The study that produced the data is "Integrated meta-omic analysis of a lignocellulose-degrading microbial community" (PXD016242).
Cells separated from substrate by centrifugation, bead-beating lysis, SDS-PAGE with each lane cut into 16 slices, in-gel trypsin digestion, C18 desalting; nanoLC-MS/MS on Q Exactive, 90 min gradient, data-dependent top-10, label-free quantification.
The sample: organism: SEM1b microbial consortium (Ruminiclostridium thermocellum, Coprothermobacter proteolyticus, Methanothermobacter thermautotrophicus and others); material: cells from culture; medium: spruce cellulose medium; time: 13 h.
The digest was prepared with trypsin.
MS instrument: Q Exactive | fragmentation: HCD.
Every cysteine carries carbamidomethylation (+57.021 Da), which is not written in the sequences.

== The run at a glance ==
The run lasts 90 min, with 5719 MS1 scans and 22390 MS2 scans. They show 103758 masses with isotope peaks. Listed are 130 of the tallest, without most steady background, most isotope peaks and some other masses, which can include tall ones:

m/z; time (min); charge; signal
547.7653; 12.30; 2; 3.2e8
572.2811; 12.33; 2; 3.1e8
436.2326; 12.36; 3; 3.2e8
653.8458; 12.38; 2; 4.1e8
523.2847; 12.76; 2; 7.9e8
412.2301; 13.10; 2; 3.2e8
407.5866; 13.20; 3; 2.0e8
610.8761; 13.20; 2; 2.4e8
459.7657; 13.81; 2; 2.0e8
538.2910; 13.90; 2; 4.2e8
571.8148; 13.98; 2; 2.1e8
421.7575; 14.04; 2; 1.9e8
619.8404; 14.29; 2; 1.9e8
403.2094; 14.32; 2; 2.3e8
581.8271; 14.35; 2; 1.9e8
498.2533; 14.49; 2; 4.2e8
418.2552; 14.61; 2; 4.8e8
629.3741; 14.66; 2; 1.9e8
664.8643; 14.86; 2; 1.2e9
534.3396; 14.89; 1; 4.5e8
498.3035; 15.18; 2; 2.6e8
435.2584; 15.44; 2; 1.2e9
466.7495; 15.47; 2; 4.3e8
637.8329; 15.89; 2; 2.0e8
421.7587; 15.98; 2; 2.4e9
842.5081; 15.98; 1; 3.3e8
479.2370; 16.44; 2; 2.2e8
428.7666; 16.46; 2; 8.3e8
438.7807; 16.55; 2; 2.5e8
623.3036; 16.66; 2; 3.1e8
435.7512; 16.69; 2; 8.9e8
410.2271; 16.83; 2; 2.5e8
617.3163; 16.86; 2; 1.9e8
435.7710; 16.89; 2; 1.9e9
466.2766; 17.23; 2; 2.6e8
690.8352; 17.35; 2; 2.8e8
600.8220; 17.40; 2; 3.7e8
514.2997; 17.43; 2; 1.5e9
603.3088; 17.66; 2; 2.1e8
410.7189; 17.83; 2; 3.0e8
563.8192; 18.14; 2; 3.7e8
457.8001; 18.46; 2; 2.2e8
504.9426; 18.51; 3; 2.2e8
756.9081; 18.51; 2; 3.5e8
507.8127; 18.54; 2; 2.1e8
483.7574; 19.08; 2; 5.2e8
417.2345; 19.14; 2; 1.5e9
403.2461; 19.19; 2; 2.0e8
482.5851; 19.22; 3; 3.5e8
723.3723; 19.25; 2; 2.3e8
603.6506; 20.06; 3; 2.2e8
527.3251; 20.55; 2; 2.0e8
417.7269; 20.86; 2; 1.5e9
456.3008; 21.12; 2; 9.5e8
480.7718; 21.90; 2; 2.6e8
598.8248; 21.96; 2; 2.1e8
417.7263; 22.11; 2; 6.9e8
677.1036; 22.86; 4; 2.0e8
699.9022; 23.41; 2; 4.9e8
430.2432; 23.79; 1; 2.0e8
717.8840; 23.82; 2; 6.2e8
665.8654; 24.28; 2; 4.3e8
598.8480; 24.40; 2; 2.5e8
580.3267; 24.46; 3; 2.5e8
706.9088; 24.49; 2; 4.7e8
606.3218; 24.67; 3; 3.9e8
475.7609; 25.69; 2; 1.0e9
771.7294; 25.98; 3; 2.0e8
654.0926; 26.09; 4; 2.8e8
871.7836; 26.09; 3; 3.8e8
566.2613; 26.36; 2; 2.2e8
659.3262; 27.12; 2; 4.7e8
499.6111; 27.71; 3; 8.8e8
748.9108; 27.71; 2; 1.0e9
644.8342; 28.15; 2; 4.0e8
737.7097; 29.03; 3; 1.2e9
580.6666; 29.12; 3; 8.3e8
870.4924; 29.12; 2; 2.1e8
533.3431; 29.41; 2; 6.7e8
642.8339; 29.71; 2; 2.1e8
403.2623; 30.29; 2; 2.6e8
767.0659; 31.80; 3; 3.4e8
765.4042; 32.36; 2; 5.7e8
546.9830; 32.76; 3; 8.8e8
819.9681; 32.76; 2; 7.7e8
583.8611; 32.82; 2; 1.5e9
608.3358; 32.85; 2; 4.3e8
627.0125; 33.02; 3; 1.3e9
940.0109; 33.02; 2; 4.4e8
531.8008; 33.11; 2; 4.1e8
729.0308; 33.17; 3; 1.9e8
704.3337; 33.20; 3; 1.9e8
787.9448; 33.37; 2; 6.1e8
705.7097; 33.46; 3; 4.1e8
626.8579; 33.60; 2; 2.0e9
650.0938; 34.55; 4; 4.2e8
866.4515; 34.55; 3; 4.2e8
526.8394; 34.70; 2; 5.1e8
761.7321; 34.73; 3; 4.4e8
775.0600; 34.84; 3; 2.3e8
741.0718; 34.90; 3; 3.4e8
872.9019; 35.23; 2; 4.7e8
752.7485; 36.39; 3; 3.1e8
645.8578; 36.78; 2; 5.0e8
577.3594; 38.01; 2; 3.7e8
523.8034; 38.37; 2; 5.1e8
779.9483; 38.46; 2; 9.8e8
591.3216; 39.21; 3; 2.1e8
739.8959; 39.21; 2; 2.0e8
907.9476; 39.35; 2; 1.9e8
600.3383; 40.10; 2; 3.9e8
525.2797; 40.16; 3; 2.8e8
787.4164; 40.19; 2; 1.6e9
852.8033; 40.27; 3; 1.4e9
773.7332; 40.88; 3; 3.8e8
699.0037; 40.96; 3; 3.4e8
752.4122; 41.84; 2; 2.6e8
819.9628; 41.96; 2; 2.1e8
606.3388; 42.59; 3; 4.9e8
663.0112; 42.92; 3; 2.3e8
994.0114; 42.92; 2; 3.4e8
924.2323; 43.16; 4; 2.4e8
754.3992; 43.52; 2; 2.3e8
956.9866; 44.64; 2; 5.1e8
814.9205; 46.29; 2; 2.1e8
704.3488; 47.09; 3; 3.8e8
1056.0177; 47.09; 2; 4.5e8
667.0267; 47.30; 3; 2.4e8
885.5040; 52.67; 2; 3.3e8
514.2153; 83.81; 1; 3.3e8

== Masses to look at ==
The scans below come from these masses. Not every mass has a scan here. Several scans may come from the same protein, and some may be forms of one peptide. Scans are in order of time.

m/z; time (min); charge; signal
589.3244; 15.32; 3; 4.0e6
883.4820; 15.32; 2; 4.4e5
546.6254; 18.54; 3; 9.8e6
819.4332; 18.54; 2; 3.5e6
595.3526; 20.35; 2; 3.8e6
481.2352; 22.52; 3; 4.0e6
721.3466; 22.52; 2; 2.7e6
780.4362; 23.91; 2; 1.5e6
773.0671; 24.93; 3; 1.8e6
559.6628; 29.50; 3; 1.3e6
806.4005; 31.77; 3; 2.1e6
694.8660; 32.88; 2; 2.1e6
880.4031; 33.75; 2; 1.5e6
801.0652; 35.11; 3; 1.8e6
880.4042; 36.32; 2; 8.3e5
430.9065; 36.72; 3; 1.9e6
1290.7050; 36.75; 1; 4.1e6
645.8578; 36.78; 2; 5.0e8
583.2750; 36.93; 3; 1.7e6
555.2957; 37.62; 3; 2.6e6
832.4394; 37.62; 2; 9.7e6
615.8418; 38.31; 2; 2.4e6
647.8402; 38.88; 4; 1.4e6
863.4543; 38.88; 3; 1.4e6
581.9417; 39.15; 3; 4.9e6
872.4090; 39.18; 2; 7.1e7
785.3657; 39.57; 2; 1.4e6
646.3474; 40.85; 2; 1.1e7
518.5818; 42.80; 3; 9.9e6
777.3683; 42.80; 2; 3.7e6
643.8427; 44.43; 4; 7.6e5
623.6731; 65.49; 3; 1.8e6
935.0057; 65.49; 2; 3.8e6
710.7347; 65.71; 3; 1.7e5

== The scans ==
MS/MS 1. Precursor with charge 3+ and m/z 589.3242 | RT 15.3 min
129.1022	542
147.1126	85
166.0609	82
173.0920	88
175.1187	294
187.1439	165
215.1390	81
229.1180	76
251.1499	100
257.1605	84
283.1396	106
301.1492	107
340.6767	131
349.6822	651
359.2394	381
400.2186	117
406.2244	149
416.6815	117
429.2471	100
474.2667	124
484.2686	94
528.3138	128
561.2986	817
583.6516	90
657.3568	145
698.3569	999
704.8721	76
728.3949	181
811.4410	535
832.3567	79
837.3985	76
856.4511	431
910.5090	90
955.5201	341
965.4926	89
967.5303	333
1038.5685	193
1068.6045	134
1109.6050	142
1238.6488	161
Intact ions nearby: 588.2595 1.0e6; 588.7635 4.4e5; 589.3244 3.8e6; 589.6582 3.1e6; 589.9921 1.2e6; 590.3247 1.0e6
Best match: KGATAVEAAGVIHSDIAR
Posterior probability: 0.99
From: GTP-dependent nucleic acid-binding protein EngD (COPRO5265_1291, B5Y9Z6, Coprothermobacter proteolyticus)
Fragment annotation: {"173.0920": "int(AT)", "175.1187": "y(1)", "229.1180": "int(VE)", "251.1499": "int(IH)", "257.1605": "b(3)", "301.1492": "int(GATA)", "340.6767": "y(6)-H2O++", "349.6822": "y(6)++", "359.2394": "y(3)", "400.2186": "b(9)++", "406.2244": "y(7)++", "429.2471": "b(5)", "474.2667": "y(4)", "484.2686": "y(9)++", "528.3138": "b(6)", "561.2986": "y(5)", "583.6516": "p-NH3+++", "657.3568": "b(7)", "698.3569": "y(6)", "728.3949": "b(8)", "811.4410": "y(7)", "856.4511": "b(10)", "910.5090": "y(8)", "955.5201": "b(11)", "967.5303": "y(9)", "1038.5685": "y(10)", "1068.6045": "b(12)", "1109.6050": "y(11)", "1238.6488": "y(12)"}

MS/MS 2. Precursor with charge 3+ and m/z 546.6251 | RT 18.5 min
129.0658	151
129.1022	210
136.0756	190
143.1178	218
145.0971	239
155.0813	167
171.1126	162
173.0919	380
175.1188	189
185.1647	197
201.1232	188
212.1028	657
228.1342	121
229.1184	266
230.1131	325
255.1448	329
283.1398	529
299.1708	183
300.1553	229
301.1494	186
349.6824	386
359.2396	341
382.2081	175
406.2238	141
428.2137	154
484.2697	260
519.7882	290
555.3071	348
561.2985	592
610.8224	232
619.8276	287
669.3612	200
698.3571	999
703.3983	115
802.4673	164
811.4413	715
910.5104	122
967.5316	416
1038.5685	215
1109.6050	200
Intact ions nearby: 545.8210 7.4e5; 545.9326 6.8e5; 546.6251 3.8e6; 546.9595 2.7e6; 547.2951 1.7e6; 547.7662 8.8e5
Compared with scan 1, the neutral mass is about 128.10 Da lighter. The peaks in common include scan 1's y(6)++, y(7), y(7)++, y(8), y(9), y(9)++, y(10) and y(11). Moved by the same mass: scan 1's b(3) to 129.0658 (b(2) here), b(5) to 301.1494 (b(4) here).
Best match: GATAVEAAGVIHSDIAR
Posterior probability: 0.99
From: GTP-dependent nucleic acid-binding protein EngD (COPRO5265_1291, B5Y9Z6, Coprothermobacter proteolyticus)
Fragment annotation: {"129.0658": "b(2)", "143.1178": "int(AV-CO)", "145.0971": "int(AT-CO)", "155.0813": "int(AT-H2O)", "171.1126": "int(AV)", "173.0919": "int(AT)", "175.1188": "y(1)", "201.1232": "int(VE-CO)", "212.1028": "b(3)-H2O", "228.1342": "int(AGV)", "229.1184": "int(VE)", "230.1131": "b(3)", "283.1398": "b(4)-H2O", "299.1708": "int(AAGV)", "300.1553": "int(AVE)", "301.1494": "b(4)", "349.6824": "y(6)++", "359.2396": "y(3)", "382.2081": "b(5)-H2O", "406.2238": "y(7)++", "484.2697": "y(9)++", "519.7882": "y(10)++", "555.3071": "y(11)++", "561.2985": "y(5)", "610.8224": "y(12)-H2O++", "619.8276": "y(12)++", "669.3612": "y(13)++", "698.3571": "y(6)", "811.4413": "y(7)", "910.5104": "y(8)", "967.5316": "y(9)", "1038.5685": "y(10)", "1109.6050": "y(11)"}

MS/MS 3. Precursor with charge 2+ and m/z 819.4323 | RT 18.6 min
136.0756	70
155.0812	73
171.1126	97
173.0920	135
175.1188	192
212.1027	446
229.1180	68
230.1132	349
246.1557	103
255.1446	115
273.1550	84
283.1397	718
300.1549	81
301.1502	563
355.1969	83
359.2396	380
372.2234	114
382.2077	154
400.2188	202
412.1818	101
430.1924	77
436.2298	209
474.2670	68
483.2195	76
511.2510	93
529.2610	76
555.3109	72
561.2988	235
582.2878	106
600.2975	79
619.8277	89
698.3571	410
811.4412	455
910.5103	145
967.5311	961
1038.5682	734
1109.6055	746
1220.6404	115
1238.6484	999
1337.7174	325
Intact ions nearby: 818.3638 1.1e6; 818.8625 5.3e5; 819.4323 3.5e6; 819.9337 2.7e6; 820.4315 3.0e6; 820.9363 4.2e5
The same neutral mass as scan 2, in a different charge state and at about the same time. The peaks in common include scan 2's y(6), y(7), y(8), y(9), y(10), y(11), y(11)++ and y(12)++.
Best match: GATAVEAAGVIHSDIAR
Posterior probability: 0.99
From: GTP-dependent nucleic acid-binding protein EngD (COPRO5265_1291, B5Y9Z6, Coprothermobacter proteolyticus)
Fragment annotation: {"155.0812": "int(AT-H2O)", "171.1126": "int(AV)", "173.0920": "int(AT)", "175.1188": "y(1)", "212.1027": "b(3)-H2O", "229.1180": "int(VE)", "230.1132": "b(3)", "246.1557": "y(2)", "273.1550": "a(4)", "283.1397": "b(4)-H2O", "300.1549": "int(AVE)", "301.1502": "b(4)", "359.2396": "y(3)", "372.2234": "a(5)", "382.2077": "b(5)-H2O", "400.2188": "b(5)", "474.2670": "y(4)", "511.2510": "b(6)-H2O", "529.2610": "b(6)", "555.3109": "y(11)++", "561.2988": "y(5)", "582.2878": "b(7)-H2O", "600.2975": "b(7)", "619.8277": "y(12)++", "698.3571": "y(6)", "811.4412": "y(7)", "910.5103": "y(8)", "967.5311": "y(9)", "1038.5682": "y(10)", "1109.6055": "y(11)", "1220.6404": "y(12)-H2O", "1238.6484": "y(12)", "1337.7174": "y(13)"}

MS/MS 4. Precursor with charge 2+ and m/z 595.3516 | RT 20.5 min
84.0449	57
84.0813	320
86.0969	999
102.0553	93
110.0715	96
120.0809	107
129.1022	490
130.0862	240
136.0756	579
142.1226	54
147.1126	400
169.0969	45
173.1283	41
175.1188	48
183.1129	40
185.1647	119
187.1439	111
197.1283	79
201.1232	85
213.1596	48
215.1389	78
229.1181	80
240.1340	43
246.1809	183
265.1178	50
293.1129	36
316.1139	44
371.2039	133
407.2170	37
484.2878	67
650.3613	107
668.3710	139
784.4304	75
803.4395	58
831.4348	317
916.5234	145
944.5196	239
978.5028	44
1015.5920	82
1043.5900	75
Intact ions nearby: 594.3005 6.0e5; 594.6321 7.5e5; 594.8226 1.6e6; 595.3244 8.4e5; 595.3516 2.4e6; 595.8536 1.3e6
Best match: RVDIPSYLVK
Posterior probability: 0.99
From: Small ribosomal subunit protein uS4 (rpsD, A3DJK0, Acetivibrio thermocellus)
Fragment annotation: {"84.0813": "imm. K-NH3", "86.0969": "imm. L/I", "129.1022": "y(1)-H2O", "130.0862": "y(1)-NH3", "136.0756": "imm. Y", "147.1126": "y(1)", "185.1647": "int(LV-CO)", "201.1232": "int(DI-CO)", "213.1596": "int(LV)", "229.1181": "int(DI)", "246.1809": "y(2)", "371.2039": "b(3)", "407.2170": "b(7)-H2O++", "484.2878": "b(4)", "650.3613": "b(6)-H2O", "668.3710": "b(6)", "803.4395": "a(7)", "831.4348": "b(7)", "916.5234": "a(8)", "944.5196": "b(8)", "1015.5920": "a(9)", "1043.5900": "b(9)"}

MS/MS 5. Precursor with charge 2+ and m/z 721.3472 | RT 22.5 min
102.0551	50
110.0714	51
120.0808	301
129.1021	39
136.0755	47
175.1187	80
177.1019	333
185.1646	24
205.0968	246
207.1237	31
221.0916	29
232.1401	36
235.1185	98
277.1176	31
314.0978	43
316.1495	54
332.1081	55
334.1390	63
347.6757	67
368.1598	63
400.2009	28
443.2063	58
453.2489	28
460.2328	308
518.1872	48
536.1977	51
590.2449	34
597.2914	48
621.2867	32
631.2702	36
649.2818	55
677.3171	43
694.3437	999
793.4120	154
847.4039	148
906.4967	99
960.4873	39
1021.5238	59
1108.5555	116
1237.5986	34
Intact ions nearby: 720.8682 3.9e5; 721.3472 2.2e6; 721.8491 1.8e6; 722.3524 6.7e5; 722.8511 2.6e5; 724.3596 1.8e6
Best match: GFESDLVPHPMGR
Posterior probability: 0.99
From: GTP-dependent nucleic acid-binding protein EngD (COPRO5265_1291, B5Y9Z6, Coprothermobacter proteolyticus)
Fragment annotation: {"102.0551": "imm. E", "110.0714": "imm. H", "120.0808": "imm. F", "175.1187": "y(1)", "177.1019": "a(2)", "205.0968": "b(2)", "207.1237": "int(PH-CO)", "232.1401": "y(2)", "235.1185": "int(PH)", "277.1176": "int(FE)", "314.0978": "int(ESD-H2O)", "316.1495": "int(SDL)", "332.1081": "int(ESD)", "334.1390": "b(3)", "347.6757": "y(6)++", "443.2063": "y(4)-NH3", "460.2328": "y(4)", "518.1872": "b(5)-H2O", "536.1977": "b(5)", "597.2914": "y(5)", "621.2867": "a(6)", "631.2702": "b(6)-H2O", "649.2818": "b(6)", "677.3171": "y(6)-NH3", "694.3437": "y(6)", "793.4120": "y(7)", "906.4967": "y(8)", "1021.5238": "y(9)", "1108.5555": "y(10)", "1237.5986": "y(11)"}

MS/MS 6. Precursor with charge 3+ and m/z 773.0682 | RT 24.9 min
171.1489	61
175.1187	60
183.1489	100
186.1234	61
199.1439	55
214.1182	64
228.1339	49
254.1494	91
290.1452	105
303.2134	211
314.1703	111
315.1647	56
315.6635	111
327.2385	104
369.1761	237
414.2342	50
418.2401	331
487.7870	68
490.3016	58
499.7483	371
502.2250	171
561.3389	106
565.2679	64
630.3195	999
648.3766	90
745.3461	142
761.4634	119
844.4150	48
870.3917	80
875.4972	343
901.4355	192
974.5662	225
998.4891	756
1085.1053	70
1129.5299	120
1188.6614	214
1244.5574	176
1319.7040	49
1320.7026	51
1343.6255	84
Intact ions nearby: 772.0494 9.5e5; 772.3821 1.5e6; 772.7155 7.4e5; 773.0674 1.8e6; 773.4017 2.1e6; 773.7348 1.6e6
Best match: KVVYASINVVDMPGVDPDDRK
Posterior probability: 0.99
From: GTP-dependent nucleic acid-binding protein EngD (COPRO5265_1291, B5Y9Z6, Coprothermobacter proteolyticus)
Fragment annotation: {"171.1489": "int(VV-CO)", "186.1234": "int(NV-CO)", "199.1439": "int(VV)", "214.1182": "int(NV)", "228.1339": "int(IN)", "254.1494": "int(PGV)", "303.2134": "y(2)", "314.1703": "int(VVD)", "315.1647": "int(SIN)", "315.6635": "y(5)++", "327.2385": "b(3)", "369.1761": "int(PGVD)", "414.2342": "int(SINV)", "418.2401": "y(3)", "487.7870": "b(9)++", "490.3016": "b(4)", "499.7483": "y(9)++", "561.3389": "b(5)", "565.2679": "y(10)++", "630.3195": "y(5)", "648.3766": "b(6)", "745.3461": "y(6)", "844.4150": "y(7)", "875.4972": "b(8)", "901.4355": "y(8)", "974.5662": "b(9)", "998.4891": "y(9)", "1129.5299": "y(10)", "1188.6614": "b(11)", "1244.5574": "y(11)", "1319.7040": "b(12)", "1320.7026": "b(12) isotope", "1343.6255": "y(12)"}

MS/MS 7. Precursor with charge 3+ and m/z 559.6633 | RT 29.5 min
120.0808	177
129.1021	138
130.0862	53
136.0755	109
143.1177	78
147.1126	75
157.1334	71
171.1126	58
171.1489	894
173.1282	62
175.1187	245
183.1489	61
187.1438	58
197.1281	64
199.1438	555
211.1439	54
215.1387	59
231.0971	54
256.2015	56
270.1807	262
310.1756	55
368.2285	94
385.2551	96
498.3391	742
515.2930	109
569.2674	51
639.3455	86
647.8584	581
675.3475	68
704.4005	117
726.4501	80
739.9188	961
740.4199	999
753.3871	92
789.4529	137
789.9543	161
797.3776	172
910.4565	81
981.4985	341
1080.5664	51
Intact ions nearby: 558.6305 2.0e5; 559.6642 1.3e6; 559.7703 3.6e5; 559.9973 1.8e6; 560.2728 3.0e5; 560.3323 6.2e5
Best match: VVALPAREDIDLPIR
Posterior probability: 0.99
From: Small ribosomal subunit protein uS4 (rpsD, A3DJK0, Acetivibrio thermocellus)
Fragment annotation: {"143.1177": "int(VA-CO)", "171.1126": "int(VA)", "171.1489": "a(2)", "175.1187": "y(1)", "183.1489": "int(LP-CO)", "199.1438": "b(2)", "211.1439": "int(LP)", "270.1807": "b(3)", "368.2285": "y(3)-NH3", "385.2551": "y(3)", "498.3391": "y(4)", "569.2674": "int(PARED)", "639.3455": "y(11)-NH3++", "647.8584": "y(11)++", "704.4005": "y(12)++", "726.4501": "y(6)", "739.9188": "y(13)++", "740.4199": "y(13)++ isotope", "789.4529": "y(14)++", "789.9543": "y(14)++ isotope"}

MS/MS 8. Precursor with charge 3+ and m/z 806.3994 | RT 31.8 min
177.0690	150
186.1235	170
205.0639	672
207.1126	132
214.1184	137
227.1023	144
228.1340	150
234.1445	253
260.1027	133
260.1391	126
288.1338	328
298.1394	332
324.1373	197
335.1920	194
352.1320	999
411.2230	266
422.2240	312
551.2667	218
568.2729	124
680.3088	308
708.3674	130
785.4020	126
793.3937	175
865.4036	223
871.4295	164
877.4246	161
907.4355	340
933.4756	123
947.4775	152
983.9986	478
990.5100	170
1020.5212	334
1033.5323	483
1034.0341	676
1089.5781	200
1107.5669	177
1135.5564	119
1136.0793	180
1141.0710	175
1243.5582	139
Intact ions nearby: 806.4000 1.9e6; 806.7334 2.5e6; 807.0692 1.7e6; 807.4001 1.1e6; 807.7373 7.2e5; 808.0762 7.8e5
Best match: M[+15.9949]GFVTARPQMYVLNIEESTSK
Posterior probability: 0.99
From: GTP-dependent nucleic acid-binding protein EngD (COPRO5265_1291, B5Y9Z6, Coprothermobacter proteolyticus)
Fragment annotation: {"177.0690": "a(2)", "205.0639": "b(2)", "228.1340": "int(LN)", "234.1445": "y(2)", "288.1338": "b(3)-CH4SO", "324.1373": "a(3)", "335.1920": "y(3)", "352.1320": "b(3)", "422.2240": "y(4)", "551.2667": "y(5)", "568.2729": "b(10)++", "680.3088": "y(6)", "793.3937": "y(7)", "907.4355": "y(8)", "933.4756": "y(16)++", "983.9986": "y(17)++", "1020.5212": "y(9)", "1033.5323": "y(18)++", "1034.0341": "y(18)++ isotope"}

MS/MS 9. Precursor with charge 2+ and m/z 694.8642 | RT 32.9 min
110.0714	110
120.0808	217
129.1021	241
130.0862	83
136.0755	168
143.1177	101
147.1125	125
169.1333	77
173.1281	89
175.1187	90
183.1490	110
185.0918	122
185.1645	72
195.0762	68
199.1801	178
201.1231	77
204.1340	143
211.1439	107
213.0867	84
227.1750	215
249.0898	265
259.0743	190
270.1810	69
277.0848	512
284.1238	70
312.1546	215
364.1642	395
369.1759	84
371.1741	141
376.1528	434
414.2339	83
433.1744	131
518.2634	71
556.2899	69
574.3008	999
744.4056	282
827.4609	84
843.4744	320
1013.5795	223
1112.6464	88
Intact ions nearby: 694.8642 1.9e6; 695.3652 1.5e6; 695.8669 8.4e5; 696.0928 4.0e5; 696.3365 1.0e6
Best match: M[+15.9949]EVGIVGLPLCGK
Posterior probability: 0.90
From: GTP-dependent nucleic acid-binding protein EngD (COPRO5265_1291, B5Y9Z6, Coprothermobacter proteolyticus)
Fragment annotation: {"129.1021": "y(1)-H2O", "130.0862": "y(1)-NH3", "147.1125": "y(1)", "183.1490": "int(LP-CO)", "204.1340": "y(2)", "211.1439": "int(LP)", "213.0867": "b(2)-CH4SO", "249.0898": "a(2)", "259.0743": "b(2)-H2O", "270.1810": "int(VGI)", "277.0848": "b(2)", "312.1546": "b(3)-CH4SO", "364.1642": "y(3)", "369.1759": "b(4)-CH4SO", "371.1741": "int(PLC)", "376.1528": "b(3)", "433.1744": "b(4)", "574.3008": "y(5)", "744.4056": "y(7)", "843.4744": "y(8)", "1013.5795": "y(10)", "1112.6464": "y(11)"}

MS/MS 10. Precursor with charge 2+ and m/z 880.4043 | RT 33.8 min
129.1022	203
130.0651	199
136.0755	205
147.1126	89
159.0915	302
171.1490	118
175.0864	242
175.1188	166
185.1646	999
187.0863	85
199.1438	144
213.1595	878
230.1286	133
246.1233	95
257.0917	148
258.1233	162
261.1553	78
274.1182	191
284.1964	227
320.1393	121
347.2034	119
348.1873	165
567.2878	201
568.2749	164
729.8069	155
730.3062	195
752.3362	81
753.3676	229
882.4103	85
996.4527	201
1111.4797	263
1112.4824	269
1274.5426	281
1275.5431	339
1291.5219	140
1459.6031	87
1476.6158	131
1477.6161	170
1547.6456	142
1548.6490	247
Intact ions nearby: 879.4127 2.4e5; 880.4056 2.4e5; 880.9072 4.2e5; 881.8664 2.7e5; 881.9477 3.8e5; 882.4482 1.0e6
Best match: VLAW[+15.9949]YDNEWGYATR
Posterior probability: 0.90
From: Glyceraldehyde-3-phosphate dehydrogenase (gap, B5Y8H9, Coprothermobacter proteolyticus)
Fragment annotation: {"136.0755": "imm. Y", "159.0915": "imm. W", "175.1188": "y(1)", "185.1646": "a(2)", "213.1595": "b(2)", "246.1233": "int(AW[+15.9949]-CO)", "274.1182": "int(AW[+15.9949])", "284.1964": "b(3)", "347.2034": "y(3)", "567.2878": "y(5)", "729.8069": "y(11)-H2O++", "730.3062": "y(11)-H2O++ isotope", "753.3676": "y(6)", "882.4103": "y(7)", "996.4527": "y(8)", "1111.4797": "y(9)", "1112.4824": "y(9) isotope", "1274.5426": "y(10)", "1275.5431": "y(10) isotope", "1459.6031": "y(11)-NH3", "1476.6158": "y(11)", "1477.6161": "y(11) isotope", "1547.6456": "y(12)", "1548.6490": "y(12) isotope"}

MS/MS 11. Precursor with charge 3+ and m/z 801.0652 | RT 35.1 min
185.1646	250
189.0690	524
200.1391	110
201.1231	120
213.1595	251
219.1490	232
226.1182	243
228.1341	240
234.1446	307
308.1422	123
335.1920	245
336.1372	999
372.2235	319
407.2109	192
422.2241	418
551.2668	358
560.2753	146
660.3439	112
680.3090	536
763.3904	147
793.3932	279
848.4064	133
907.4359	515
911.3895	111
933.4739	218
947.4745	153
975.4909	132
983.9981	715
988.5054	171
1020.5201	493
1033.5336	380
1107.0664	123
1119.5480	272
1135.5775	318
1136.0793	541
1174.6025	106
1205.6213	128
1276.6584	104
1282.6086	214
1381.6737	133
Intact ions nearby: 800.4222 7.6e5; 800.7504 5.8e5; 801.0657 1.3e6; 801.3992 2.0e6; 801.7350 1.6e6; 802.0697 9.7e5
Compared with scan 8, this peptide measures about 16.00 Da lighter. Shared peaks include that scan's y(5), y(6), y(7), y(8), y(9), y(16)++, y(17)++ and y(18)++. Moved by the same mass, divided by the ion's charge: that scan's b(3) to 336.1372, b(10)++ to 560.2753.
Best match: MGFVTARPQMYVLNIEESTSK
Posterior probability: 0.99
From: GTP-dependent nucleic acid-binding protein EngD (COPRO5265_1291, B5Y9Z6, Coprothermobacter proteolyticus)
Fragment annotation: {"185.1646": "int(VL-CO)", "189.0690": "b(2)", "200.1391": "int(LN-CO)", "201.1231": "int(VT)", "213.1595": "int(VL)", "226.1182": "int(PQ)", "228.1341": "int(LN)", "234.1446": "y(2)", "308.1422": "a(3)", "335.1920": "y(3)", "336.1372": "b(3)", "422.2241": "y(4)", "551.2668": "y(5)", "560.2753": "b(10)++", "680.3090": "y(6)", "763.3904": "b(7)", "793.3932": "y(7)", "907.4359": "y(8)", "933.4739": "y(16)++", "975.4909": "y(17)-NH3++", "983.9981": "y(17)++", "988.5054": "b(9)", "1020.5201": "y(9)", "1033.5336": "y(18)++", "1107.0664": "y(19)++", "1119.5480": "b(10)", "1135.5775": "y(20)++", "1136.0793": "y(20)++ isotope", "1282.6086": "b(11)", "1381.6737": "b(12)"}

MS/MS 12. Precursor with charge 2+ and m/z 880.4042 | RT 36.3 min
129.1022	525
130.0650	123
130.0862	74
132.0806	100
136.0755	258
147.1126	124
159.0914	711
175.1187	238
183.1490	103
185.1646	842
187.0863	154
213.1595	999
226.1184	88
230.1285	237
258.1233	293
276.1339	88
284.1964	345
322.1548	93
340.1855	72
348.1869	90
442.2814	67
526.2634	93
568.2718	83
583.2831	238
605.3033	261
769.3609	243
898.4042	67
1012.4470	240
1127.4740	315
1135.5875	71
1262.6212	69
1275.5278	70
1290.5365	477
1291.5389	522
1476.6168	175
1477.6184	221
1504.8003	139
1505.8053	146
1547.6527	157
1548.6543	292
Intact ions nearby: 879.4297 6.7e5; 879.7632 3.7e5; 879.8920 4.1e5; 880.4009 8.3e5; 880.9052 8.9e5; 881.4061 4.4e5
Best match: unidentified

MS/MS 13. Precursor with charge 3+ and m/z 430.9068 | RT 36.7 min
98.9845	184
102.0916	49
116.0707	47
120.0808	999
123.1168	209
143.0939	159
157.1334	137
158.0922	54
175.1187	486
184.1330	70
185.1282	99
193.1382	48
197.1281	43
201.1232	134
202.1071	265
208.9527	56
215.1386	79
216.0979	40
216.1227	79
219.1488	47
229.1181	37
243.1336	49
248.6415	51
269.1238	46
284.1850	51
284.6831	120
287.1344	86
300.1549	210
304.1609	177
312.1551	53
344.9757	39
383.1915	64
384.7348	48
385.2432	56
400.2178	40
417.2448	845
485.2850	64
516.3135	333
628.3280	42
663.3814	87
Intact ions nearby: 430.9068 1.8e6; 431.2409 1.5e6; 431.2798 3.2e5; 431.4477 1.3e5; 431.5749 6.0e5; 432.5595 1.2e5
Best match: LADLTNFVIER
Posterior probability: 0.99
From: Glyceraldehyde-3-phosphate dehydrogenase (gap, B5Y8H9, Coprothermobacter proteolyticus)
Fragment annotation: {"120.0808": "imm. F", "157.1334": "a(2)", "158.0922": "y(1)-NH3", "175.1187": "y(1)", "185.1282": "b(2)", "197.1281": "int(LT-H2O)", "201.1232": "int(DL-CO)", "215.1386": "int(LT)", "216.0979": "int(TN)", "229.1181": "int(DL)", "243.1336": "int(IE)", "287.1344": "y(2)-NH3", "300.1549": "b(3)", "304.1609": "y(2)", "400.2178": "y(3)-NH3", "417.2448": "y(3)", "516.3135": "y(4)", "628.3280": "b(6)", "663.3814": "y(5)"}

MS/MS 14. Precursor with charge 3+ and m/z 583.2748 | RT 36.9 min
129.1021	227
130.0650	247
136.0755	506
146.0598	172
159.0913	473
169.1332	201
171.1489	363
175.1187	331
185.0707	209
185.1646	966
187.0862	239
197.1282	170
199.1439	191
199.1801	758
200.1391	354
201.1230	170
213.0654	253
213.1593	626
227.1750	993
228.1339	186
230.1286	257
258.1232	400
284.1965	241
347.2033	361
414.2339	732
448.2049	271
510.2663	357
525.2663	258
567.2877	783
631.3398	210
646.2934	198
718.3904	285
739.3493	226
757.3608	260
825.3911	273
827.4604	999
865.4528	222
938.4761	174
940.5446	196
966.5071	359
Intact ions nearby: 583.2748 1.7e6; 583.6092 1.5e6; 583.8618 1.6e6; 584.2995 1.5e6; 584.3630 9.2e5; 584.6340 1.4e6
Relative to scan 10, this peptide measures about 11.99 Da lighter. The peaks in common include that scan's b(2), b(3), y(1), y(3) and y(5).
Best match: VLAWYDNEW[+3.9949]GYATR
Posterior probability: 0.90
From: Glyceraldehyde-3-phosphate dehydrogenase (gap, B5Y8H9, Coprothermobacter proteolyticus)
Fragment annotation: {"136.0755": "imm. Y", "159.0913": "imm. W", "175.1187": "y(1)", "185.1646": "a(2)", "213.1593": "b(2)", "284.1965": "b(3)", "347.2033": "y(3)", "510.2663": "y(4)", "567.2877": "y(5)", "739.3493": "y(6)-H2O", "757.3608": "y(6)"}

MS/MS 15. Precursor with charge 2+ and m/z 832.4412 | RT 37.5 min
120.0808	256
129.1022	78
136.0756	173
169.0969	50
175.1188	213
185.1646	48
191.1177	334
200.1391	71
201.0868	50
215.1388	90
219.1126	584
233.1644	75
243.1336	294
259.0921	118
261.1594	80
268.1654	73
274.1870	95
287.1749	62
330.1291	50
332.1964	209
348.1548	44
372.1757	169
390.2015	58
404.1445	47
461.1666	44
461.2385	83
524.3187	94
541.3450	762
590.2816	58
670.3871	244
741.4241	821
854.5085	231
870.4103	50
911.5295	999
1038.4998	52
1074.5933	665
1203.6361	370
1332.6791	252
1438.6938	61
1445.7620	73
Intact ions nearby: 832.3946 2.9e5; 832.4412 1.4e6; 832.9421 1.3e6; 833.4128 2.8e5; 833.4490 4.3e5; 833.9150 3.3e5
Best match: AFLEEYGIAEPAVVR
Posterior probability: 0.99
From: GTP-dependent nucleic acid-binding protein EngD (COPRO5265_1291, B5Y9Z6, Coprothermobacter proteolyticus)
Fragment annotation: {"120.0808": "imm. F", "136.0756": "imm. Y", "169.0969": "int(PA)", "175.1188": "y(1)", "191.1177": "a(2)", "201.0868": "int(AE)", "215.1388": "int(LE-CO)", "219.1126": "b(2)", "233.1644": "int(FL-CO)", "243.1336": "int(LE)", "259.0921": "int(EE)", "261.1594": "int(FL)", "268.1654": "int(PAV)", "274.1870": "y(2)", "332.1964": "b(3)", "372.1757": "int(LEE)", "390.2015": "int(FLE)", "461.2385": "b(4)", "524.3187": "y(5)-NH3", "541.3450": "y(5)", "590.2816": "b(5)", "670.3871": "y(6)", "741.4241": "y(7)", "854.5085": "y(8)", "911.5295": "y(9)", "1074.5933": "y(10)", "1203.6361": "y(11)", "1332.6791": "y(12)", "1445.7620": "y(13)"}

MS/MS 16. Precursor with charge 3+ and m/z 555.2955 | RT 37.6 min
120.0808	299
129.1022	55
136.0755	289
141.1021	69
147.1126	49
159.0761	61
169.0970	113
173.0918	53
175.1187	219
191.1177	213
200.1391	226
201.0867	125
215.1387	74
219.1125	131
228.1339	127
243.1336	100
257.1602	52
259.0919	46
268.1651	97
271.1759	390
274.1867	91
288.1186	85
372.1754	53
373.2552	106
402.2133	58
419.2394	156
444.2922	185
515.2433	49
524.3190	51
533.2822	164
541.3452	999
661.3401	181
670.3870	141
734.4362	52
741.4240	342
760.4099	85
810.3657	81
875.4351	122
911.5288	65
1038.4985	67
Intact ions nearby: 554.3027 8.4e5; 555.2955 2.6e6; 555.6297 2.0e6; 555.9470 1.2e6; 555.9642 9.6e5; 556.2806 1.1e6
The same neutral mass as scan 15, in a different charge state and at about the same time. Recurring here: that scan's b(2), y(1), y(2), y(5), y(6), y(7) and y(9).
Best match: AFLEEYGIAEPAVVR
Posterior probability: 0.99
From: GTP-dependent nucleic acid-binding protein EngD (COPRO5265_1291, B5Y9Z6, Coprothermobacter proteolyticus)
Fragment annotation: {"120.0808": "imm. F", "136.0755": "imm. Y", "141.1021": "int(PA-CO)", "169.0970": "int(PA)", "173.0918": "int(AE-CO)", "175.1187": "y(1)", "191.1177": "a(2)", "201.0867": "int(AE)", "215.1387": "int(LE-CO)", "219.1125": "b(2)", "243.1336": "int(LE)", "257.1602": "y(2)-NH3", "259.0919": "int(EE)", "268.1651": "int(PAV)", "271.1759": "y(5)++", "274.1867": "y(2)", "372.1754": "int(LEE)", "373.2552": "y(3)", "444.2922": "y(4)", "524.3190": "y(5)-NH3", "541.3452": "y(5)", "670.3870": "y(6)", "741.4240": "y(7)", "810.3657": "b(7)", "911.5288": "y(9)"}
Likely interfering peptide: NISAELYDVQNPFR (3+), giving b(2) 228.1339, y(3) 419.2394, b(5) 515.2433, y(4) 533.2822, y(5) 661.3401, y(6) 760.4099, y(7) 875.4351, y(8) 1038.4985

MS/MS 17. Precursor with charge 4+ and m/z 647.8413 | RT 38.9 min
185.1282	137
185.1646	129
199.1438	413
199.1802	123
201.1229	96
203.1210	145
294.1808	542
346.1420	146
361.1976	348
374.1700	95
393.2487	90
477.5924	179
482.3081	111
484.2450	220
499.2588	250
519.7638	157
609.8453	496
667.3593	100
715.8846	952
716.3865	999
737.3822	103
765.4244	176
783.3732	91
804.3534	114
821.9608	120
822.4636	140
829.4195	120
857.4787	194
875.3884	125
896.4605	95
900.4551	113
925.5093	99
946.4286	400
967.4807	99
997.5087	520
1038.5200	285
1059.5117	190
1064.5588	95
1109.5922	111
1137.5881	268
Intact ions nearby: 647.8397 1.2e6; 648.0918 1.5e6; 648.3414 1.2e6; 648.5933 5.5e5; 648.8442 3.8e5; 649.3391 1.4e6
Best match: DKEINM[+15.9949]GAALVPDERVDALAAVFK
Posterior probability: 0.90
From: GTP-dependent nucleic acid-binding protein EngD (COPRO5265_1291, B5Y9Z6, Coprothermobacter proteolyticus)
Fragment annotation: {"185.1282": "int(AL)", "294.1808": "y(2)", "374.1700": "b(6)++", "393.2487": "y(3)", "477.5924": "y(13)+++", "609.8453": "y(11)++", "667.3593": "y(12)++", "715.8846": "y(13)++", "716.3865": "y(13)++ isotope", "765.4244": "y(14)++", "804.3534": "b(7)", "821.9608": "y(15)++", "822.4636": "y(15)++ isotope", "857.4787": "y(16)++", "875.3884": "b(8)", "946.4286": "b(9)", "1059.5117": "b(10)"}

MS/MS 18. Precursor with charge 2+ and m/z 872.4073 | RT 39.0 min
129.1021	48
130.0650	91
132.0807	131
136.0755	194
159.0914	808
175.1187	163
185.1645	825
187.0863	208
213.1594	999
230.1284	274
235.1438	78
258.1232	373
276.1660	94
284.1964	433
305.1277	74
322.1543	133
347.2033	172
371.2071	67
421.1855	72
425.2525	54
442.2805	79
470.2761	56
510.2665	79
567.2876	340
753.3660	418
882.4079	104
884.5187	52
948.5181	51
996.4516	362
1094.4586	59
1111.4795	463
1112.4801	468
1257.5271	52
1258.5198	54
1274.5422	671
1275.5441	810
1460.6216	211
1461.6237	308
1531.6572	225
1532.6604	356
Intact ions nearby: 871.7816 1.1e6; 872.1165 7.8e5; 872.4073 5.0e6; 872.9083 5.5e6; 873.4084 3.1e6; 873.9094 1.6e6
Compared with scan 14, the neutral mass is about 4.00 Da lighter. Recurring here: scan 14's b(2), b(3), y(1), y(3), y(4) and y(5). Shifted by that mass: that scan's y(6) to 753.3660.
Best match: VLAWYDNEWGYATR
Posterior probability: 0.99
From: Glyceraldehyde-3-phosphate dehydrogenase (gap, B5Y8H9, Coprothermobacter proteolyticus)
Fragment annotation: {"136.0755": "imm. Y", "159.0914": "imm. W", "175.1187": "y(1)", "185.1645": "a(2)", "213.1594": "b(2)", "230.1284": "int(AW-CO)", "258.1232": "int(AW)", "276.1660": "y(2)", "284.1964": "b(3)", "347.2033": "y(3)", "371.2071": "int(LAW)", "421.1855": "int(AWY)", "442.2805": "a(4)", "470.2761": "b(4)", "510.2665": "y(4)", "567.2876": "y(5)", "753.3660": "y(6)", "882.4079": "y(7)", "996.4516": "y(8)", "1094.4586": "y(9)-NH3", "1111.4795": "y(9)", "1112.4801": "y(9) isotope", "1274.5422": "y(10)", "1275.5441": "y(10) isotope", "1460.6216": "y(11)", "1461.6237": "y(11) isotope", "1531.6572": "y(12)", "1532.6604": "y(12) isotope"}

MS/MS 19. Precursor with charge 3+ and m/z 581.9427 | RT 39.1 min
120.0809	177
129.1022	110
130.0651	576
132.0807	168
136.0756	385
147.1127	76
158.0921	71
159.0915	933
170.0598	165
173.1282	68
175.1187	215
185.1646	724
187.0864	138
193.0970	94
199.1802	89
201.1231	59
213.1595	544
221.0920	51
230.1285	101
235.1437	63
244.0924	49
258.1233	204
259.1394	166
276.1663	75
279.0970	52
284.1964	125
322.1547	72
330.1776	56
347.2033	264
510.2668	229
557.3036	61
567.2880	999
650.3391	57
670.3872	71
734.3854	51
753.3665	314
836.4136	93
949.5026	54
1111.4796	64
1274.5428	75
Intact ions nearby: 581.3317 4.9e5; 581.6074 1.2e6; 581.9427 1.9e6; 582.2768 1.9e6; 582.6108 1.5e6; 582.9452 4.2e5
Same neutral mass as scan 18, at another charge and at about the same time. Recurring here: that scan's y(1), y(2), y(3), y(4), y(5), y(6), y(9) and y(10).
Best match: VLAWYDNEWGYATR
Posterior probability: 0.99
From: Glyceraldehyde-3-phosphate dehydrogenase (gap, B5Y8H9, Coprothermobacter proteolyticus)
Fragment annotation: {"136.0756": "imm. Y", "158.0921": "y(1)-NH3", "159.0915": "imm. W", "175.1187": "y(1)", "185.1646": "a(2)", "193.0970": "int(GY-CO)", "213.1595": "b(2)", "221.0920": "int(GY)", "230.1285": "int(AW-CO)", "244.0924": "int(NE)", "258.1233": "int(AW)", "259.1394": "y(2)-NH3", "276.1663": "y(2)", "279.0970": "int(YD)", "284.1964": "b(3)", "330.1776": "y(3)-NH3", "347.2033": "y(3)", "510.2668": "y(4)", "567.2880": "y(5)", "753.3665": "y(6)", "1111.4796": "y(9)", "1274.5428": "y(10)"}

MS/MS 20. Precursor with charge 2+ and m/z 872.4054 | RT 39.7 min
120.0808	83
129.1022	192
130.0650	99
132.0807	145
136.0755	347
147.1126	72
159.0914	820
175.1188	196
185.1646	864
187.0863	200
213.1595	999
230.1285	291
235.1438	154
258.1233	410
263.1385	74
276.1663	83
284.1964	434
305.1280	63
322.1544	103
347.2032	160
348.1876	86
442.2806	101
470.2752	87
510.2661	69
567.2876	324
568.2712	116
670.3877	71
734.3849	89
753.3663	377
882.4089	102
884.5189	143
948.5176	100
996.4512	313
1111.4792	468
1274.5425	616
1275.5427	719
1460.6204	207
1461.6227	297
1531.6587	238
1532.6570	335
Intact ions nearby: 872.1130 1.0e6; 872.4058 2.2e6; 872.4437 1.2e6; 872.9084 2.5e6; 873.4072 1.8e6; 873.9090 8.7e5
Same precursor as scan 18. Shared peaks include that scan's y(5), y(6), y(7), y(8), y(9), y(10), y(11) and y(12).
Best match: VLAWYDNEWGYATR
Posterior probability: 0.90
From: Glyceraldehyde-3-phosphate dehydrogenase (gap, B5Y8H9, Coprothermobacter proteolyticus)
Fragment annotation: {"136.0755": "imm. Y", "159.0914": "imm. W", "175.1188": "y(1)", "185.1646": "a(2)", "213.1595": "b(2)", "230.1285": "int(AW-CO)", "258.1233": "int(AW)", "276.1663": "y(2)", "284.1964": "b(3)", "347.2032": "y(3)", "442.2806": "a(4)", "470.2752": "b(4)", "510.2661": "y(4)", "567.2876": "y(5)", "753.3663": "y(6)", "882.4089": "y(7)", "996.4512": "y(8)", "1111.4792": "y(9)", "1274.5425": "y(10)", "1275.5427": "y(10) isotope", "1460.6204": "y(11)", "1461.6227": "y(11) isotope", "1531.6587": "y(12)", "1532.6570": "y(12) isotope"}

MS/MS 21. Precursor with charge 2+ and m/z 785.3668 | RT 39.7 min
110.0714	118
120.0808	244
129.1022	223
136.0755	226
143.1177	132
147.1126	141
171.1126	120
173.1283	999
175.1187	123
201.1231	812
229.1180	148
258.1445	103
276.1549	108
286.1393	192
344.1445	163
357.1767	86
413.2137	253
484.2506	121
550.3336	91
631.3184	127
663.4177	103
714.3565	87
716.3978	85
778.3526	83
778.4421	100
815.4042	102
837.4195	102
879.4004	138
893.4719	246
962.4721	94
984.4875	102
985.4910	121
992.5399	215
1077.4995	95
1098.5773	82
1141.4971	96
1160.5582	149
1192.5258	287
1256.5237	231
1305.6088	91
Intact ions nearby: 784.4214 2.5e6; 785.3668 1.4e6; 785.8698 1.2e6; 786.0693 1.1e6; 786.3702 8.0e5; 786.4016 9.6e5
Best match: SLIDDFTM[+15.9949]FAHEK
Posterior probability: 0.99
From: GTP-dependent nucleic acid-binding protein EngD (COPRO5265_1291, B5Y9Z6, Coprothermobacter proteolyticus)
Fragment annotation: {"110.0714": "imm. H", "120.0808": "imm. F", "129.1022": "y(1)-H2O", "147.1126": "y(1)", "173.1283": "a(2)", "201.1231": "b(2)", "229.1180": "int(ID)", "258.1445": "y(2)-H2O", "276.1549": "y(2)", "344.1445": "int(IDD)", "413.2137": "y(3)", "484.2506": "y(4)", "631.3184": "y(5)", "714.3565": "y(6)-CH4SO", "778.3526": "y(6)", "815.4042": "y(7)-CH4SO", "879.4004": "y(7)", "962.4721": "y(8)-CH4SO", "1077.4995": "y(9)-CH4SO", "1141.4971": "y(9)", "1192.5258": "y(10)-CH4SO", "1256.5237": "y(10)", "1305.6088": "y(11)-CH4SO"}

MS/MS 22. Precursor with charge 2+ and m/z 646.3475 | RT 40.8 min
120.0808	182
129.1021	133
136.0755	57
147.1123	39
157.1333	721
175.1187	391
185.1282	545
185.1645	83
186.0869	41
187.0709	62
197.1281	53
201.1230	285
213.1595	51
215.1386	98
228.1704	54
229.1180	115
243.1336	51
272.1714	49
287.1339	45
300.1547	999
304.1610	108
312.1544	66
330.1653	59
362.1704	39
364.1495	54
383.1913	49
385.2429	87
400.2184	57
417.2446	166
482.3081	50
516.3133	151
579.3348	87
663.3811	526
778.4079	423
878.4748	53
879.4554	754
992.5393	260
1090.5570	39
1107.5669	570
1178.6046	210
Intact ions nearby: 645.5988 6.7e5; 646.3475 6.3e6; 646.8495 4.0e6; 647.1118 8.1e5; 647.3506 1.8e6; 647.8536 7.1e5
Against scan 13, this peptide measures about 0.98 Da heavier. Shared peaks include scan 13's b(2), b(3), y(1), y(2), y(3), y(4) and y(5).
Best match: LADLTN[+0.9840]FVIER
Posterior probability: 0.99
From: Glyceraldehyde-3-phosphate dehydrogenase (gap, B5Y8H9, Coprothermobacter proteolyticus)
Fragment annotation: {"120.0808": "imm. F", "157.1333": "a(2)", "175.1187": "y(1)", "185.1282": "b(2)", "185.1645": "int(VI-CO)", "187.0709": "int(AD)", "197.1281": "int(LT-H2O)", "201.1230": "int(DL-CO)", "213.1595": "int(VI)", "215.1386": "int(LT)", "229.1180": "int(DL)", "243.1336": "int(IE)", "287.1339": "y(2)-NH3", "300.1547": "b(3)", "304.1610": "y(2)", "312.1544": "int(DLT-H2O)", "330.1653": "int(DLT)", "362.1704": "int(N[+0.9840]FV)", "364.1495": "int(TN[+0.9840]F)", "400.2184": "y(3)-NH3", "417.2446": "y(3)", "516.3133": "y(4)", "663.3811": "y(5)", "778.4079": "y(6)", "879.4554": "y(7)", "992.5393": "y(8)", "1107.5669": "y(9)", "1178.6046": "y(10)"}

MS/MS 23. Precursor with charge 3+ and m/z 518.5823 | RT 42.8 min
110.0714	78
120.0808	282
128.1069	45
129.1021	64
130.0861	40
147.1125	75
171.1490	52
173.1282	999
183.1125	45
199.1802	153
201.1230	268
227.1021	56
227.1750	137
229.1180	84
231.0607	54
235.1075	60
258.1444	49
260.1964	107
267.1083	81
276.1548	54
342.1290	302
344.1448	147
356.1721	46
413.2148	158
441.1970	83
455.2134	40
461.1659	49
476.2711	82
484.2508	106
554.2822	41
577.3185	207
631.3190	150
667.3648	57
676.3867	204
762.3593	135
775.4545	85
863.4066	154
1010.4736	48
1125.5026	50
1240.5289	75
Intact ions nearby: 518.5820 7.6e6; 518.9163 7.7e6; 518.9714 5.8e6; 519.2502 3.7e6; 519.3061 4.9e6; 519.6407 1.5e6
Compared with scan 21, this peptide measures about 15.99 Da lighter. The peaks in common include that scan's b(2), y(1), y(2), y(3), y(4) and y(5). Moved by the same mass: scan 21's y(6) to 762.3593, y(7) to 863.4066, y(9) to 1125.5026, y(10) to 1240.5289.
Best match: SLIDDFTMFAHEK
Posterior probability: 0.99
From: GTP-dependent nucleic acid-binding protein EngD (COPRO5265_1291, B5Y9Z6, Coprothermobacter proteolyticus)
Fragment annotation: {"110.0714": "imm. H", "120.0808": "imm. F", "129.1021": "y(1)-H2O", "130.0861": "y(1)-NH3", "147.1125": "y(1)", "173.1282": "a(2)", "183.1125": "b(2)-H2O", "199.1802": "int(LI-CO)", "201.1230": "b(2)", "227.1750": "int(LI)", "229.1180": "int(ID)", "231.0607": "int(DD)", "258.1444": "y(2)-H2O", "267.1083": "int(HE)", "276.1548": "y(2)", "344.1448": "int(IDD)", "356.1721": "int(FAH)", "413.2148": "y(3)", "484.2508": "y(4)", "631.3190": "y(5)", "762.3593": "y(6)", "863.4066": "y(7)", "1010.4736": "y(8)", "1125.5026": "y(9)", "1240.5289": "y(10)"}

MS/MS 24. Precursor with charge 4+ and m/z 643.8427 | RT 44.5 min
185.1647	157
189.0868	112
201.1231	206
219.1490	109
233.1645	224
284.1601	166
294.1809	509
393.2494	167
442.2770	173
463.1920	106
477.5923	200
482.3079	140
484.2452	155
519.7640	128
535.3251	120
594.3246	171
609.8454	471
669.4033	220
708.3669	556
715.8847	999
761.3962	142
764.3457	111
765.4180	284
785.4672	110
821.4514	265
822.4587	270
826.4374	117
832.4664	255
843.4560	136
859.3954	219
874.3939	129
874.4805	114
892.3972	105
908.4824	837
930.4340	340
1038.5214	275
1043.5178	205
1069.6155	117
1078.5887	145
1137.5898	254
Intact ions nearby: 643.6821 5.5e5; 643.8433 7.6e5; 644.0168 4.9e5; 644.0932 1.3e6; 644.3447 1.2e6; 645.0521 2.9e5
Against scan 17, the neutral mass is about 15.99 Da lighter. Recurring here: scan 17's y(2), y(3), y(11)++, y(13)++, y(13)+++ and y(14)++. Moved by the same mass: that scan's b(8) to 859.3954, b(9) to 930.4340, b(10) to 1043.5178.
Best match: DKEINMGAALVPDERVDALAAVFK
Posterior probability: 0.90
From: GTP-dependent nucleic acid-binding protein EngD (COPRO5265_1291, B5Y9Z6, Coprothermobacter proteolyticus)
Fragment annotation: {"294.1809": "y(2)", "393.2494": "y(3)", "477.5923": "y(13)+++", "535.3251": "y(5)", "609.8454": "y(11)++", "715.8847": "y(13)++", "765.4180": "y(14)++", "859.3954": "b(8)", "930.4340": "b(9)", "1043.5178": "b(10)"}

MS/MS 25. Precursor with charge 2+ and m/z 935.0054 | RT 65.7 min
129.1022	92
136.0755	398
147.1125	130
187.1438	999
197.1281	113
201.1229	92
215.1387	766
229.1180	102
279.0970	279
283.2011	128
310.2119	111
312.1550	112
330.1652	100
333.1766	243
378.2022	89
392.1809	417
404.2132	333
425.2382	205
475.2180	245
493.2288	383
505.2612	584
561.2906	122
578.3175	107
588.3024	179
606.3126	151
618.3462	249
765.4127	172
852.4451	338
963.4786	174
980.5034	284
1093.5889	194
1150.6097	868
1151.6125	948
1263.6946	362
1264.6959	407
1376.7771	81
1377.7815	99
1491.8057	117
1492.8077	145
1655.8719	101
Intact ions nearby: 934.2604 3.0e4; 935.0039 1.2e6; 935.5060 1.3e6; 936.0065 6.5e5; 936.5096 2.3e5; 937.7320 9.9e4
Best match: TLYDLLGLQSFLTAGEK
Posterior probability: 0.99
From: GTP-dependent nucleic acid-binding protein EngD (COPRO5265_1291, B5Y9Z6, Coprothermobacter proteolyticus)
Fragment annotation: {"129.1022": "y(1)-H2O", "136.0755": "imm. Y", "147.1125": "y(1)", "187.1438": "a(2)", "197.1281": "b(2)-H2O", "201.1229": "int(DL-CO)", "215.1387": "b(2)", "229.1180": "int(DL)", "279.0970": "int(YD)", "333.1766": "y(3)", "378.2022": "b(3)", "392.1809": "int(LYD)", "404.2132": "y(4)", "475.2180": "b(4)-H2O", "493.2288": "b(4)", "505.2612": "y(5)", "578.3175": "a(5)", "588.3024": "b(5)-H2O", "606.3126": "b(5)", "618.3462": "y(6)", "765.4127": "y(7)", "852.4451": "y(8)", "963.4786": "y(9)-NH3", "980.5034": "y(9)", "1093.5889": "y(10)", "1150.6097": "y(11)", "1151.6125": "y(11) isotope", "1263.6946": "y(12)", "1264.6959": "y(12) isotope", "1376.7771": "y(13)", "1377.7815": "y(13) isotope", "1491.8057": "y(14)", "1492.8077": "y(14) isotope"}

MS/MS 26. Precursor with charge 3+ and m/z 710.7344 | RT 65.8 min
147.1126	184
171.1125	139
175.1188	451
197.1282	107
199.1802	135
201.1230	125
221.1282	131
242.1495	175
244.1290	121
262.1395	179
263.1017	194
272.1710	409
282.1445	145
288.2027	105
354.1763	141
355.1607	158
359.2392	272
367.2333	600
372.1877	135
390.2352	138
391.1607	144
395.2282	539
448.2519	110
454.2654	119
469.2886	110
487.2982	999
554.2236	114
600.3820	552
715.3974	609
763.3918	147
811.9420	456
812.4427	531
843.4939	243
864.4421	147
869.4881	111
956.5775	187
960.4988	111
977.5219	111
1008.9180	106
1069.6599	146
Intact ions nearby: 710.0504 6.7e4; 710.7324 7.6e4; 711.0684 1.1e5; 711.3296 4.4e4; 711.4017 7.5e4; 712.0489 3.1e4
Best match: [-17.0265]-QGLLLGAFDYILKPLDKDK
Posterior probability: 0.99
From: Stage 0 sporulation protein A homolog (Cthe_3164, A3DK80, Acetivibrio thermocellus)
Fragment annotation: {"147.1126": "y(1)", "242.1495": "int(LGA)", "244.1290": "y(2)-H2O", "262.1395": "y(2)", "282.1445": "b(3)", "367.2333": "a(4)", "390.2352": "y(3)", "391.1607": "int(GAFD)", "395.2282": "b(4)", "454.2654": "int(KPLD)", "715.3974": "y(6)", "811.9420": "y(14)++", "812.4427": "y(14)++ isotope", "843.4939": "y(7)", "956.5775": "y(8)", "1069.6599": "y(9)"}

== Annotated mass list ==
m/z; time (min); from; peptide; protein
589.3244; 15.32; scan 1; KGATAVEAAGVIHSDIAR; GTP-dependent nucleic acid-binding protein EngD (B5Y9Z6)
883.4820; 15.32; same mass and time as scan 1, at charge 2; KGATAVEAAGVIHSDIAR; GTP-dependent nucleic acid-binding protein EngD (B5Y9Z6)
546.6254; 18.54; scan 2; GATAVEAAGVIHSDIAR; GTP-dependent nucleic acid-binding protein EngD (B5Y9Z6)
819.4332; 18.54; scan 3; GATAVEAAGVIHSDIAR; GTP-dependent nucleic acid-binding protein EngD (B5Y9Z6)
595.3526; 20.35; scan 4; RVDIPSYLVK; rpsD
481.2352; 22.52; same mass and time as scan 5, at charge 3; GFESDLVPHPMGR; GTP-dependent nucleic acid-binding protein EngD (B5Y9Z6)
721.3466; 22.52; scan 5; GFESDLVPHPMGR; GTP-dependent nucleic acid-binding protein EngD (B5Y9Z6)
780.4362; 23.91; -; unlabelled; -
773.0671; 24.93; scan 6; KVVYASINVVDMPGVDPDDRK; GTP-dependent nucleic acid-binding protein EngD (B5Y9Z6)
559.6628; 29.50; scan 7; VVALPAREDIDLPIR; rpsD
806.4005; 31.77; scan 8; M[+15.9949]GFVTARPQMYVLNIEESTSK; GTP-dependent nucleic acid-binding protein EngD (B5Y9Z6)
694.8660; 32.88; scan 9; M[+15.9949]EVGIVGLPLCGK; GTP-dependent nucleic acid-binding protein EngD (B5Y9Z6)
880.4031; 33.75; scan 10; VLAW[+15.9949]YDNEWGYATR; gap
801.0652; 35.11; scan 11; MGFVTARPQMYVLNIEESTSK; GTP-dependent nucleic acid-binding protein EngD (B5Y9Z6)
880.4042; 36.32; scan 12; unlabelled; -
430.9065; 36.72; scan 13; LADLTNFVIER; gap
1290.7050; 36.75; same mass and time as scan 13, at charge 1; LADLTNFVIER; gap
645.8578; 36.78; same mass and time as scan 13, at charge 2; LADLTNFVIER; gap
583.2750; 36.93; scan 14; VLAWYDNEW[+3.9949]GYATR; gap
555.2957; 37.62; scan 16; AFLEEYGIAEPAVVR; GTP-dependent nucleic acid-binding protein EngD (B5Y9Z6)
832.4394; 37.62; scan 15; AFLEEYGIAEPAVVR; GTP-dependent nucleic acid-binding protein EngD (B5Y9Z6)
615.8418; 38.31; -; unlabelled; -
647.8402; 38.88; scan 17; DKEINM[+15.9949]GAALVPDERVDALAAVFK; GTP-dependent nucleic acid-binding protein EngD (B5Y9Z6)
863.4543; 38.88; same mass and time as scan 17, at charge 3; DKEINM[+15.9949]GAALVPDERVDALAAVFK; GTP-dependent nucleic acid-binding protein EngD (B5Y9Z6)
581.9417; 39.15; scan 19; VLAWYDNEWGYATR; gap
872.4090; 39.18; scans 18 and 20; VLAWYDNEWGYATR; gap
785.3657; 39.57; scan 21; SLIDDFTM[+15.9949]FAHEK; GTP-dependent nucleic acid-binding protein EngD (B5Y9Z6)
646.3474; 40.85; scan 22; LADLTN[+0.9840]FVIER; gap
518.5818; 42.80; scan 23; SLIDDFTMFAHEK; GTP-dependent nucleic acid-binding protein EngD (B5Y9Z6)
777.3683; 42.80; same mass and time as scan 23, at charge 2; SLIDDFTMFAHEK; GTP-dependent nucleic acid-binding protein EngD (B5Y9Z6)
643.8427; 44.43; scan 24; DKEINMGAALVPDERVDALAAVFK; GTP-dependent nucleic acid-binding protein EngD (B5Y9Z6)
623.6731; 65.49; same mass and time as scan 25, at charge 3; TLYDLLGLQSFLTAGEK; GTP-dependent nucleic acid-binding protein EngD (B5Y9Z6)
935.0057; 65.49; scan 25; TLYDLLGLQSFLTAGEK; GTP-dependent nucleic acid-binding protein EngD (B5Y9Z6)
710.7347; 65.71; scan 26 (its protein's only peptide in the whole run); [-17.0265]-QGLLLGAFDYILKPLDKDK; Stage 0 sporulation protein A homolog (A3DK80) (rests on one peptide)

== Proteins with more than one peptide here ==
- Scans 1, 2, 3, 5, 6, 8, 9, 11, 15, 16, 17, 21, 23, 24 and 25: 10 peptides of GTP-dependent nucleic acid-binding protein EngD (COPRO5265_1291, B5Y9Z6, Coprothermobacter proteolyticus). These scans cover residues 1-13, 29-52, 55-75, 96-108, 177-210, 235-249, 253-269 and 278-295 of its 344 residues.
- Scans 4 and 7: 2 peptides of Small ribosomal subunit protein uS4 (rpsD, A3DJK0, Acetivibrio thermocellus). These scans cover residues 131-140 and 184-198 of its 208 residues.
- Scans 10, 13, 14, 18, 19, 20 and 22: 2 peptides of Glyceraldehyde-3-phosphate dehydrogenase (gap, B5Y8H9, Coprothermobacter proteolyticus). These scans cover residues 310-334 of its 336 residues.